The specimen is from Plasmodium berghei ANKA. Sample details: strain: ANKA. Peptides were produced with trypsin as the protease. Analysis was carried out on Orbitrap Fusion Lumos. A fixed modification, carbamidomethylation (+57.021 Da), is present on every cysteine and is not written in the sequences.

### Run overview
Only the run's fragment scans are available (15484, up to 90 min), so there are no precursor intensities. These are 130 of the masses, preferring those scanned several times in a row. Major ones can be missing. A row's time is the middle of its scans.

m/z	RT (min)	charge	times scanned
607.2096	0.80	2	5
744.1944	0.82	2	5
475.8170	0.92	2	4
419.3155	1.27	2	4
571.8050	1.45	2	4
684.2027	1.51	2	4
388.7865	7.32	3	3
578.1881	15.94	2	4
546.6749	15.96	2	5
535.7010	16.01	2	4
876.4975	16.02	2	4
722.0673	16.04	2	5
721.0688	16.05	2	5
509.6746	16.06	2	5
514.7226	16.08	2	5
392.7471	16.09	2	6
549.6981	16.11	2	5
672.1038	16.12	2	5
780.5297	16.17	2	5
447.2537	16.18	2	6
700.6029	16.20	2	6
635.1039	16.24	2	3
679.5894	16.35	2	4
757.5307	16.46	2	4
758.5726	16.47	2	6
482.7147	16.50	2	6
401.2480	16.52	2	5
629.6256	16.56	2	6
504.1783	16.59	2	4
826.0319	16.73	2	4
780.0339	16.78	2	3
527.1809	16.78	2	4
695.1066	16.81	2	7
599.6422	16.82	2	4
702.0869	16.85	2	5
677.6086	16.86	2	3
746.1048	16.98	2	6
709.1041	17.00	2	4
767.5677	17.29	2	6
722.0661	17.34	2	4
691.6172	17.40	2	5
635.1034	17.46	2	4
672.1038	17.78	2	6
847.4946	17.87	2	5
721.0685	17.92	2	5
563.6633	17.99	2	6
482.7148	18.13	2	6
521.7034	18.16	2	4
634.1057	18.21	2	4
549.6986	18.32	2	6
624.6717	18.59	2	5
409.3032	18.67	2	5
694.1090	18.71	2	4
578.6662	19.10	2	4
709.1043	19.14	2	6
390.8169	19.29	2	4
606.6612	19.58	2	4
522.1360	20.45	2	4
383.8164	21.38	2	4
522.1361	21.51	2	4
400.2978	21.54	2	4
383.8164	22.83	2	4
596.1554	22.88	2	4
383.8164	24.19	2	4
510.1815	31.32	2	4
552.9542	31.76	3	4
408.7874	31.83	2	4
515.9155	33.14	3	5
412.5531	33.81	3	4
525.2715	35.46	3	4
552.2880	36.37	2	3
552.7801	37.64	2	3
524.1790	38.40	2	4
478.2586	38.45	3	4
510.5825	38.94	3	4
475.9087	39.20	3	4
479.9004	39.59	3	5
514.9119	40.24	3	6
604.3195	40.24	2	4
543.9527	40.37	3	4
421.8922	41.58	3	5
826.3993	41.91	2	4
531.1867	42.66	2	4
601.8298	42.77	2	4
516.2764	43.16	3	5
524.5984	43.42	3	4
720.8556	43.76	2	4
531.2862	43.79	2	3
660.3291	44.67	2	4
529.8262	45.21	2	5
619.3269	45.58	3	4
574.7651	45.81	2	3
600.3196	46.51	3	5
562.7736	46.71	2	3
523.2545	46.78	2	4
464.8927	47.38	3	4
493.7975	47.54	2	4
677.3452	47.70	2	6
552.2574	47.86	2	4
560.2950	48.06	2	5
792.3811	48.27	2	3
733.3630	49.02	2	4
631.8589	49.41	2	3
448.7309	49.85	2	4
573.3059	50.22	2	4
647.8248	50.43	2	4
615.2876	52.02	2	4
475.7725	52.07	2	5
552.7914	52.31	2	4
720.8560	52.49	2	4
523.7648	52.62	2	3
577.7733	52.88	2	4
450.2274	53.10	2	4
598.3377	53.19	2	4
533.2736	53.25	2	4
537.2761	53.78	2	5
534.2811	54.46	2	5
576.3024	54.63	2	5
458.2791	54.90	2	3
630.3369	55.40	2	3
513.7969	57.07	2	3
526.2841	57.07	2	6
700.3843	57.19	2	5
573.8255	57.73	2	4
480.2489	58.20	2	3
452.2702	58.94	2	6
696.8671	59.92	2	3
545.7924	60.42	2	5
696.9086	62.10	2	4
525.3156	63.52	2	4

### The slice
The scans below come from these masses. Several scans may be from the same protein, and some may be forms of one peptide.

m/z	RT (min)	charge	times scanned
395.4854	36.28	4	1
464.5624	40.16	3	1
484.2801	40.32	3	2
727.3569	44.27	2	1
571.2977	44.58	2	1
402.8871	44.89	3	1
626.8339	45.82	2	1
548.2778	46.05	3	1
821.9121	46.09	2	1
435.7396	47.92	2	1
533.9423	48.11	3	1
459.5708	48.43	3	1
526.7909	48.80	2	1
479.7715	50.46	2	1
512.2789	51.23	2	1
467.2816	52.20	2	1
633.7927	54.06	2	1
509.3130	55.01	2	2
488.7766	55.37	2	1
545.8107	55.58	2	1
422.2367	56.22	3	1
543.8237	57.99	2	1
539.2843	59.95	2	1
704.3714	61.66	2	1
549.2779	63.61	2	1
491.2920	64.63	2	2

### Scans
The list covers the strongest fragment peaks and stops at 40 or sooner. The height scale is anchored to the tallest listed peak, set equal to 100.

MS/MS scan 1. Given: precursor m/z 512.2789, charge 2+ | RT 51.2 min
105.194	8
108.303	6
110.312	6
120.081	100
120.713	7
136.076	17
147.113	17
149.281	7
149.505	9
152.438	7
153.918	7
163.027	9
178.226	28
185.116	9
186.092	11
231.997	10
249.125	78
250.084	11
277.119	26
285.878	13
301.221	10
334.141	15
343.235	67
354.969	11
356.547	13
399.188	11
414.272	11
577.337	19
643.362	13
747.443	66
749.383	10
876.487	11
Explained peaks:
120.081: F immonium
136.076: Y immonium
147.113: y1
249.125: a2
277.119: b2
334.141: b3
343.235: y3
414.272: y4
577.337: y5
747.443: y7
876.487: y8
Hits:
#1 FEGIYAPVK 0.99

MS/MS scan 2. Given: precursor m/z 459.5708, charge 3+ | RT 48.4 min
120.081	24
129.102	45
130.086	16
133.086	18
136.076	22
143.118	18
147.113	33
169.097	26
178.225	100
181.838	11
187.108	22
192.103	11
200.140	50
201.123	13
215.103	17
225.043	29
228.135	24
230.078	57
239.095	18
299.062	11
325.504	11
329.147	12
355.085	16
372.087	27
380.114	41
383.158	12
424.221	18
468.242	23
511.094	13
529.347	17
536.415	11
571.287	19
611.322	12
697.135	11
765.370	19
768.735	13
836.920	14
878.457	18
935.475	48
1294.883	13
Explained peaks:
120.081: F immonium
129.102: y1-H2O
130.086: y1-NH3
136.076: Y immonium
147.113: y1
187.108: a2
215.103: b2
228.135: int(GLG)
329.147: b3
424.221: y3
468.242: y8++
571.287: y4
765.370: y6
878.457: y7
935.475: y8
Hits:
#1 VDNIGLGHFYNK 0.99

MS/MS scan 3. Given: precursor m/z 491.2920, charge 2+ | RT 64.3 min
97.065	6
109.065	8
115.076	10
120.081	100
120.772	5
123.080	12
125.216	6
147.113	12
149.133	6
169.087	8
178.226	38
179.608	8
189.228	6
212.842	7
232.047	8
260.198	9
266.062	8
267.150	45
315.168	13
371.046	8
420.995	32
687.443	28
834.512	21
Explained peaks:
120.081: F immonium
147.113: y1
260.198: y2
267.150: a2
315.168: int(NSL)
687.443: y6
834.512: y7
Hits:
#1 FFNSLLIK 0.75

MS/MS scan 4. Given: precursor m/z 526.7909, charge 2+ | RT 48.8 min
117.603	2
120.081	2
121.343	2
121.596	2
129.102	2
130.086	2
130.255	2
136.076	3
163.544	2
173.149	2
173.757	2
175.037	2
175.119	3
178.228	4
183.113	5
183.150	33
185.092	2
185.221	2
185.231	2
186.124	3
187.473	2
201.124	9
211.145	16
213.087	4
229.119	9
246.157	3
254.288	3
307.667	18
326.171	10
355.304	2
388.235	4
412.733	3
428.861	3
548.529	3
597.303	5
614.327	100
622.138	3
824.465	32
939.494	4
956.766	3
Explained peaks:
175.119: y1
183.150: int(PL-CO)
185.092: int(DP-CO)
201.124: a2
211.145: int(PL)
213.087: int(DP)
229.119: b2
307.667: y5++
326.171: b3
388.235: y3
412.733: y7++
597.303: y5-NH3
614.327: y5
824.465: y7
939.494: y8
Hits:
#1 IDPLPEVNR 0.99

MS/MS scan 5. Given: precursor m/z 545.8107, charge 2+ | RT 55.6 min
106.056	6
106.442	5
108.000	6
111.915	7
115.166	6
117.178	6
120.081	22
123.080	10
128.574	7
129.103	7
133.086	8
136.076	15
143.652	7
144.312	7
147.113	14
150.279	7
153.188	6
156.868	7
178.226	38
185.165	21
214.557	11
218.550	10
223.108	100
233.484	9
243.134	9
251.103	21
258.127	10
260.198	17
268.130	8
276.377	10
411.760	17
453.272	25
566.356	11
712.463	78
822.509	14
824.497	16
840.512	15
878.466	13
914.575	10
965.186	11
Explained peaks:
129.103: y1-H2O
136.076: Y immonium
147.113: y1
223.108: a2
243.134: int(LE)
251.103: b2
260.198: y2
411.760: y7-H2O++
453.272: int(PILE)
566.356: int(PILEI)
712.463: y6
822.509: y7-H2O
Hits:
#1 SYQPILEIK 0.98

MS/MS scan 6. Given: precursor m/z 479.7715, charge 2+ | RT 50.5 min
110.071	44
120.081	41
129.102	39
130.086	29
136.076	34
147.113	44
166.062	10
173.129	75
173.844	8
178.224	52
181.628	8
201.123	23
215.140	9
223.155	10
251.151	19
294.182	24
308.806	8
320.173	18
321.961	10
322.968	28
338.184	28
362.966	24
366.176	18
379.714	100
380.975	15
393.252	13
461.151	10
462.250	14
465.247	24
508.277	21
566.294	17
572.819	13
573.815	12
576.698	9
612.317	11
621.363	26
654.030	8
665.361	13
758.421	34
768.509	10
Explained peaks:
110.071: H immonium
120.081: F immonium
129.102: y1-H2O
130.086: y1-NH3
147.113: y1
173.129: a2
201.123: b2
223.155: int(IH-CO)
251.151: int(IH)
294.182: y2
320.173: b3-H2O
338.184: b3
366.176: int(HID)
379.714: y6++
393.252: y3
465.247: int(HIDV)
508.277: y4
566.294: b5
621.363: y5
665.361: b6
758.421: y6
Hits:
#1 SIHIDVFK 0.99

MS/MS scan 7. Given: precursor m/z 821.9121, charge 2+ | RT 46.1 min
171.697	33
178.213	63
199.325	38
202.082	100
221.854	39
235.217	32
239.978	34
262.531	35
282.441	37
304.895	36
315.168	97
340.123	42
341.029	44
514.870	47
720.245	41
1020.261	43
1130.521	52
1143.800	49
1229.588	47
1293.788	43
Explained peaks:
202.082: b2
315.168: b3
1130.521: y9
1229.588: y10
Hits:
#1 SNLVVHNFDENLNK 0.90

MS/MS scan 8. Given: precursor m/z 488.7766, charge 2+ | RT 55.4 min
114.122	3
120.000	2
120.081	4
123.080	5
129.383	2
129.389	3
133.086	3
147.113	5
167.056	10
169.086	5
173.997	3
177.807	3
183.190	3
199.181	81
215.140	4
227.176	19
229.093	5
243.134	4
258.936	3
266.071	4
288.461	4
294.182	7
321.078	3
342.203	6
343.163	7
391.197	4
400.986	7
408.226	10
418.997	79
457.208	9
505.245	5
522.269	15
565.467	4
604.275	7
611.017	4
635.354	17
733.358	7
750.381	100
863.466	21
Explained peaks:
120.081: F immonium
147.113: y1
199.181: a2
227.176: b2
229.093: int(NN)
294.182: y2
342.203: b3
343.163: int(DIN)
391.197: y3-NH3
408.226: y3
457.208: int(DINN)
505.245: y4-NH3
522.269: y4
635.354: y5
733.358: y6-NH3
750.381: y6
863.466: y7
Hits:
#1 LIDINNFK 0.99

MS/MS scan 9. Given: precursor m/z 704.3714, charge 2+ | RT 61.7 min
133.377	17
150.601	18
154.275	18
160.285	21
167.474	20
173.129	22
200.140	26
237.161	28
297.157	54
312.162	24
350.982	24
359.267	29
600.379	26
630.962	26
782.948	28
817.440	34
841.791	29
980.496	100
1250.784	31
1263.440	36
Explained peaks:
173.129: a2
297.157: b3-H2O
359.267: y3
817.440: y7
980.496: y8
Hits:
#1 VTNIYDVDEVLK 0.85

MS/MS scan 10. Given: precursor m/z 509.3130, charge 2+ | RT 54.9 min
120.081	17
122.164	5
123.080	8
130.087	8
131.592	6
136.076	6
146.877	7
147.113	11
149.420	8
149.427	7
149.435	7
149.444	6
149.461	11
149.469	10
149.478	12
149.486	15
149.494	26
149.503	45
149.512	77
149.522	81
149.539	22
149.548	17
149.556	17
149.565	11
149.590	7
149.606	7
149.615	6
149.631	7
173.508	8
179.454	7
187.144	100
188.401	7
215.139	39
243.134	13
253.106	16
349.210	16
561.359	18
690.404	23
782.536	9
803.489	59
Explained peaks:
130.087: y1-NH3
147.113: y1
187.144: a2
215.139: b2
349.210: y3
561.359: y5
690.404: y6
803.489: y7
Hits:
#1 TIIEIVTTK 0.99

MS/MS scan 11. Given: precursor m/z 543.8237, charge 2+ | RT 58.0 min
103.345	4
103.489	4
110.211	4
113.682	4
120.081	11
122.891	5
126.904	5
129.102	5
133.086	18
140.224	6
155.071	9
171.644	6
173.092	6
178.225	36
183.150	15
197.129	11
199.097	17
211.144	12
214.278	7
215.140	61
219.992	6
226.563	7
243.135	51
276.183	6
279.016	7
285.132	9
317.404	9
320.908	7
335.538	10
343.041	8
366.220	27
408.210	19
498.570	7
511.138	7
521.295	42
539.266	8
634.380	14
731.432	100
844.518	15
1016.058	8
Explained peaks:
129.102: y1-H2O
183.150: int(IP-CO)
211.144: int(IP)
215.140: a2
243.135: b2
366.220: y7++
408.210: y4
521.295: y5
634.380: y6
731.432: y7
844.518: y8
Hits:
#1 EIIPIISSSK 0.99

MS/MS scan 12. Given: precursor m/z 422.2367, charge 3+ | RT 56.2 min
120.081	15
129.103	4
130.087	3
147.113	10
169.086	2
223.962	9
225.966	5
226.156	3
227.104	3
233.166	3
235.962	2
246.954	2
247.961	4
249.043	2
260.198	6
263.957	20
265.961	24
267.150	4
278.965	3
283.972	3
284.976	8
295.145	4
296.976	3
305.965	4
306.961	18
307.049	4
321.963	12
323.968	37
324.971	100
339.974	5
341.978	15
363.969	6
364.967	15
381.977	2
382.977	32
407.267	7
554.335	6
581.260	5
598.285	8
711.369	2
Explained peaks:
120.081: F immonium
129.103: y1-H2O
130.087: y1-NH3
147.113: y1
226.156: b2
260.198: y2
407.267: y3
554.335: y4
581.260: b5-NH3
598.285: b5
711.369: b6
Hits:
#1 KPEENIFFLK 0.99

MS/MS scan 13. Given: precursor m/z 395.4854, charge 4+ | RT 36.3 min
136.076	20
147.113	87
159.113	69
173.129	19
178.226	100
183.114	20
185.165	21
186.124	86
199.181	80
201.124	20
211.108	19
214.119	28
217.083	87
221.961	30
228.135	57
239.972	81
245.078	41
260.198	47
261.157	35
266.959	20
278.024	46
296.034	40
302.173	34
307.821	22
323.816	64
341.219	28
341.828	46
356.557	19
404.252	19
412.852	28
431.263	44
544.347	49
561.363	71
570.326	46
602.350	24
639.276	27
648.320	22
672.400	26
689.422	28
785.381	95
Explained peaks:
147.113: y1
199.181: a2
341.219: b3
404.252: y3
570.326: y9++
648.320: y5
785.381: y6
Hits:
#1 IINVILKHEDEKK 0.90

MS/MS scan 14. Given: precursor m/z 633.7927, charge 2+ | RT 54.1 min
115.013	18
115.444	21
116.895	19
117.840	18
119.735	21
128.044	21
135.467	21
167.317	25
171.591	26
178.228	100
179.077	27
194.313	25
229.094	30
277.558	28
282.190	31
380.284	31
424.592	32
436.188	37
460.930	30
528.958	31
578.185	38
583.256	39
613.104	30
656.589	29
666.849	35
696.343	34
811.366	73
Explained peaks:
229.094: b2
436.188: y3
583.256: y4
696.343: y5
811.366: y6
Hits:
#1 NNNLDIFCEK 0.99

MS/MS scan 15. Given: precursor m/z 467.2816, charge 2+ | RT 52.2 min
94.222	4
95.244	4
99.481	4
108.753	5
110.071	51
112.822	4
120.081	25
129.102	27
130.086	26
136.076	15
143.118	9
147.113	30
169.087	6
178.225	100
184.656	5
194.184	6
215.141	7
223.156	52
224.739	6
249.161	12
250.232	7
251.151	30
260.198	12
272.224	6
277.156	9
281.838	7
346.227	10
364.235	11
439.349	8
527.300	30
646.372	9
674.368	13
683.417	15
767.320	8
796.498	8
Explained peaks:
110.071: H immonium
120.081: F immonium
129.102: y1-H2O
130.086: y1-NH3
136.076: Y immonium
147.113: y1
223.156: a2
251.151: b2
260.198: y2
277.156: y4-NH3++
346.227: b3-H2O
364.235: b3
527.300: b4
646.372: a5
674.368: b5
683.417: y5
796.498: y6
Hits:
#1 HIIYFLK 0.99

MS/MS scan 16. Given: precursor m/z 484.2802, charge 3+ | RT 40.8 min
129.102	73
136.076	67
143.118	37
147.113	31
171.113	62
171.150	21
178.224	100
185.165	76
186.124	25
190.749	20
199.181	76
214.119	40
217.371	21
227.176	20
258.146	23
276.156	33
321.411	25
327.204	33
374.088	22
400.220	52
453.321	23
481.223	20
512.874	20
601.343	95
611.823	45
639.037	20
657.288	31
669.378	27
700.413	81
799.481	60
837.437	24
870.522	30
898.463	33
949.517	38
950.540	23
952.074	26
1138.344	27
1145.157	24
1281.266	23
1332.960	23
Against scan 13, the neutral mass is about 128.09 Da lighter. Shared peaks include scan 13's y1. Shifted by that mass: that scan's y3 to 276.156 (y2 here), y6 to 657.288 (y5 here).
Explained peaks:
129.102: y1-H2O
147.113: y1
199.181: a2
227.176: b2
258.146: y2-H2O
276.156: y2
657.288: y5
669.378: y11++
898.463: y7
Hits:
#1 IINVILKHEDEK 0.99

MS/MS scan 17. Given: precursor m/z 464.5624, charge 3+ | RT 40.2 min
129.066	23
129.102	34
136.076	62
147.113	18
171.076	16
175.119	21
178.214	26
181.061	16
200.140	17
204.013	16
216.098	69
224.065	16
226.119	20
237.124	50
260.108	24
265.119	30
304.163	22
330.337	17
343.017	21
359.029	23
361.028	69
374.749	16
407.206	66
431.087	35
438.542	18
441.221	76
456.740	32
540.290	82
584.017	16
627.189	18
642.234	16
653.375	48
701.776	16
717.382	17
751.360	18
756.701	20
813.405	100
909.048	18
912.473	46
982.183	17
Explained peaks:
136.076: Y immonium
175.119: y1
216.098: b2
237.124: int(TY-CO)
260.108: int(VC)
265.119: int(TY)
304.163: y2
407.206: y6++
441.221: y3
456.740: y7++
540.290: y4
653.375: y5
813.405: y6
912.473: y7
Hits:
#1 TNTYVCIVHER 0.99

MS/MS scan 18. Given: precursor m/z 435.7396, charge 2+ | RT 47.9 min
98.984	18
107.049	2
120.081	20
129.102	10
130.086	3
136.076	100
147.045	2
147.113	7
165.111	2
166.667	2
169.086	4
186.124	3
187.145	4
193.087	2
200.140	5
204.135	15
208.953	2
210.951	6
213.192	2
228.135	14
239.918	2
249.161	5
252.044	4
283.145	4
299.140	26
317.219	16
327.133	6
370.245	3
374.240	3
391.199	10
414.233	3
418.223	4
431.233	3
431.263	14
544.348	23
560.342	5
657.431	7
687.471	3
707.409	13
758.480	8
Explained peaks:
129.102: y1-H2O
130.086: y1-NH3
136.076: Y immonium
147.113: y1
186.124: y2-H2O
200.140: int(IN-CO)
204.135: y2
228.135: int(IN)
299.140: a2
317.219: y3
327.133: b2
391.199: int(YIN)
414.233: y4-NH3
431.263: y4
544.348: y5
707.409: y6
Hits:
#1 YYINIGK 0.99

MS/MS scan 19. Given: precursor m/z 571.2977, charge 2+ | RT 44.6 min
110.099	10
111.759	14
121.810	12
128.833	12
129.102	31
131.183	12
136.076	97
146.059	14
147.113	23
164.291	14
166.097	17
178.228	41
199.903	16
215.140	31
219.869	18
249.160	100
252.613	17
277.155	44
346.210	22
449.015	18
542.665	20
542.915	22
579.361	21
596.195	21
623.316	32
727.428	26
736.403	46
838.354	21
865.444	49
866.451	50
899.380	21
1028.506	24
Explained peaks:
129.102: y1-H2O
136.076: Y immonium
147.113: y1
249.160: a2
277.155: b2
346.210: y3
623.316: y5
736.403: y6
865.444: y7
866.451: y7 M+1
1028.506: y8
Hits:
#1 LYEIYNAQK 0.99

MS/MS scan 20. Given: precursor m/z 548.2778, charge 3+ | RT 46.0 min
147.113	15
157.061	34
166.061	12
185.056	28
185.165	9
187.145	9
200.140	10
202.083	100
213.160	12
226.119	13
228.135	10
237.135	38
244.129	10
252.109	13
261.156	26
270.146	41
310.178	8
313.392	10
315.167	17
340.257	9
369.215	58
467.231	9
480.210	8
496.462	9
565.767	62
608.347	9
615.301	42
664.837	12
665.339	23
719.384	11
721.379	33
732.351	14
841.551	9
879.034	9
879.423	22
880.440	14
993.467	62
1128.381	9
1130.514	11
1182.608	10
Explained peaks:
147.113: y1
185.056: b2-NH3
185.165: int(LV-CO)
200.140: int(NL-CO)
202.083: b2
213.160: int(LV)
228.135: int(NL)
237.135: int(VH)
244.129: y2-NH3
252.109: int(HN)
261.156: y2
315.167: b3
565.767: y9++
615.301: y10++
664.837: y11++
721.379: y12++
732.351: y6
879.423: y7
993.467: y8
Hits:
#1 SNLVVHNFDENLNK 0.99

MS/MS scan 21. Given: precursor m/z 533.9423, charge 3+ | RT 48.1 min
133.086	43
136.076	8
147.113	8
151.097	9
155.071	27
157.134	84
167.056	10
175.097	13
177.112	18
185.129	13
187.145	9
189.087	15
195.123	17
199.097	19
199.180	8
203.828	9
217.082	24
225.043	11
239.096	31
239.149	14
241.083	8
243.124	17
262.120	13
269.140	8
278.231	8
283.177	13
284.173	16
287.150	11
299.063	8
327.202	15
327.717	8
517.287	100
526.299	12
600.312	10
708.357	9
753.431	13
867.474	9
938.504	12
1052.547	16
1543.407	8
Explained peaks:
147.113: y1
157.134: a2
185.129: b2
284.173: y2
526.299: y4
600.312: y10++
708.357: y12++
753.431: y6
867.474: y7
938.504: y8
1052.547: y9
Hits:
#1 AISEFNANNIEIHK 0.99

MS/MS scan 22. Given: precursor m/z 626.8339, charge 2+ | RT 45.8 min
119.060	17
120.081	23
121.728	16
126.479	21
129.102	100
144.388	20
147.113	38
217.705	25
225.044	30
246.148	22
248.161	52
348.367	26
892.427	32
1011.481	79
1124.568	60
Explained peaks:
120.081: F immonium
129.102: y1-H2O
147.113: y1
248.161: y2
892.427: b7
1011.481: y8
1124.568: y9
Hits:
#1 KLEDCVFITK 0.99

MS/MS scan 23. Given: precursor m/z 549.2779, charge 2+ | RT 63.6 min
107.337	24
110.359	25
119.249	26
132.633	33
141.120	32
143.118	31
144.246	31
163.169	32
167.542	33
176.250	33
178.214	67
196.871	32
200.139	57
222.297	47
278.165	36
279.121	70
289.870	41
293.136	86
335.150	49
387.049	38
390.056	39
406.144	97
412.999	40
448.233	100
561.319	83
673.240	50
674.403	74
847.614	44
Explained peaks:
335.150: y2
406.144: b3-H2O
448.233: y3
561.319: y4
674.403: y5
Hits:
#1 EFM[+15.9949]LLLCR 0.99

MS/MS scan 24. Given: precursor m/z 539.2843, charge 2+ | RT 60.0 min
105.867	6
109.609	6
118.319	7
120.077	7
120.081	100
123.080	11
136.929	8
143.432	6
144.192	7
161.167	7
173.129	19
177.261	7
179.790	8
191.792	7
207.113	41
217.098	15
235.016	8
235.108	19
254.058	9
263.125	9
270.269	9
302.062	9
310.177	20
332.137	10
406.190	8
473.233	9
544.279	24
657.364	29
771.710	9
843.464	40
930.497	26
Explained peaks:
120.081: F immonium
207.113: a2
217.098: b2-H2O
235.108: b2
310.177: y2
544.279: y4
657.364: y5
843.464: y7
930.497: y8
Hits:
#1 FSSVISFYK 0.99

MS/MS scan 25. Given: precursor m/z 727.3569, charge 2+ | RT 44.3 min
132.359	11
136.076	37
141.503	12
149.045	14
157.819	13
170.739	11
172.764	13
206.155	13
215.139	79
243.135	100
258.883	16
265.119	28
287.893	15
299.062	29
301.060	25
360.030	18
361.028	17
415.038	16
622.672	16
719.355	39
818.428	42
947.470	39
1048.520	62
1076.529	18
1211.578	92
Explained peaks:
136.076: Y immonium
215.139: a2
243.135: b2
265.119: int(YT)
719.355: y6
818.428: y7
947.470: y8
1048.520: y9
1211.578: y10
Hits:
#1 IEYTEVENETVK 0.90

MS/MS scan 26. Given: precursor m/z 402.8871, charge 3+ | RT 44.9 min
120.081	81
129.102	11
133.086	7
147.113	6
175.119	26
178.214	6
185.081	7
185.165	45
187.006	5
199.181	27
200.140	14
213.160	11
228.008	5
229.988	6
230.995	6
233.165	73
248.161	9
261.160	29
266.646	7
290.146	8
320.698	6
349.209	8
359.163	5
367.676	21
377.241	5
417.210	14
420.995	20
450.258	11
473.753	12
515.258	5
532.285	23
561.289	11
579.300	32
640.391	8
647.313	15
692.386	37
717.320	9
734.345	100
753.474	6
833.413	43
Explained peaks:
120.081: F immonium
175.119: y1
185.165: int(LV-CO)
213.160: int(LV)
233.165: a2
261.160: b2
266.646: y4++
290.146: y2
359.163: y6-NH3++
367.676: y6++
417.210: y7++
450.258: b8-H2O++
473.753: y8++
515.258: y4-NH3
532.285: y4
647.313: y5
717.320: y6-NH3
734.345: y6
833.413: y7
Hits:
#1 LFLVSDNKDR 0.99

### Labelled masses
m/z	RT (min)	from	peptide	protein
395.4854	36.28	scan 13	IINVILKHEDEKK	Dynein heavy chain, putative (A0A509AER1)
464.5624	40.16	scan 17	TNTYVCIVHER	Dynein heavy chain, putative (A0A509AER1)
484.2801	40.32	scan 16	IINVILKHEDEK	Dynein heavy chain, putative (A0A509AER1)
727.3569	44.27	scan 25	IEYTEVENETVK	HECT-type E3 ubiquitin transferase (A0A509AQ31)
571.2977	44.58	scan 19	LYEIYNAQK	Dynein heavy chain, putative (A0A509AER1)
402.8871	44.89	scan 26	LFLVSDNKDR	Dynein heavy chain, putative (A0A509AER1)
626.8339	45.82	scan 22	KLEDCVFITK	Dynein heavy chain, putative (A0A509AER1)
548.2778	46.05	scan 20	SNLVVHNFDENLNK	Dynein heavy chain, putative (A0A509AER1)
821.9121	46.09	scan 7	SNLVVHNFDENLNK	Dynein heavy chain, putative (A0A509AER1)
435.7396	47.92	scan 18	YYINIGK	Dynein heavy chain, putative (A0A509AER1)
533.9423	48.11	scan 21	AISEFNANNIEIHK	Dynein heavy chain, putative (A0A509AER1)
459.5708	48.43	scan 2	VDNIGLGHFYNK	HECT-type E3 ubiquitin transferase (A0A509AQ31)
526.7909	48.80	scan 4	IDPLPEVNR	Dynein heavy chain, putative (A0A509AER1)
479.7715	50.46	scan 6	SIHIDVFK	HECT-type E3 ubiquitin transferase (A0A509AQ31)
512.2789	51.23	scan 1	FEGIYAPVK	HECT-type E3 ubiquitin transferase (A0A509AQ31)
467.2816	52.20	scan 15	HIIYFLK	Dynein heavy chain, putative (A0A509AER1)
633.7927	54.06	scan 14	NNNLDIFCEK	HECT-type E3 ubiquitin transferase (A0A509AQ31)
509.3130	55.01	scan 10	TIIEIVTTK	Dynein heavy chain, putative (A0A509AER1)
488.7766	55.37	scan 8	LIDINNFK	HECT-type E3 ubiquitin transferase (A0A509AQ31)
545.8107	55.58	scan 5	SYQPILEIK	Dynein heavy chain, putative (A0A509AER1)
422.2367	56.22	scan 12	KPEENIFFLK	Dynein heavy chain, putative (A0A509AER1)
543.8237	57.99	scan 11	EIIPIISSSK	Uncharacterized protein (A0A509AN63)
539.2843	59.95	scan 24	FSSVISFYK	Uncharacterized protein (A0A509AN63)
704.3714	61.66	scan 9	VTNIYDVDEVLK	Uncharacterized protein (A0A509AN63)
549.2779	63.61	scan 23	EFM[+15.9949]LLLCR	HECT-type E3 ubiquitin transferase (A0A509AQ31)
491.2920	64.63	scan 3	FFNSLLIK (uncertain)	Dynein heavy chain, putative (A0A509AER1), if the peptide is right

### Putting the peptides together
- Scans 1, 2, 6, 8, 14, 23 and 25: 7 peptides of HECT-type E3 ubiquitin transferase (PBANKA_0928700, A0A509AQ31). These scans cover residues 123-131, 625-636, 666-673, 880-887, 1006-1017, 1069-1078 and 1319-1326 of its 1776 residues.
- Scans 4, 5, 7, 10, 12, 13, 15, 16, 17, 18, 19, 20, 21, 22 and 26: 14 peptides of Dynein heavy chain, putative (PBANKA_0601200, A0A509AER1). These scans cover residues 214-220, 1903-1911, 3276-3286, 3772-3785, 4131-4139, 4266-4279, 4369-4375, 4386-4395, 4420-4432, 4686-4695, 4829-4837, 4967-4975 and 5390-5399 of its 5542 residues. Scan 3 may belong here too.
- Scans 9, 11 and 24: 3 peptides of Uncharacterized protein (PBANKA_0800700, A0A509AN63). These scans cover residues 145-156, 952-960 and 1443-1452 of its 1664 residues.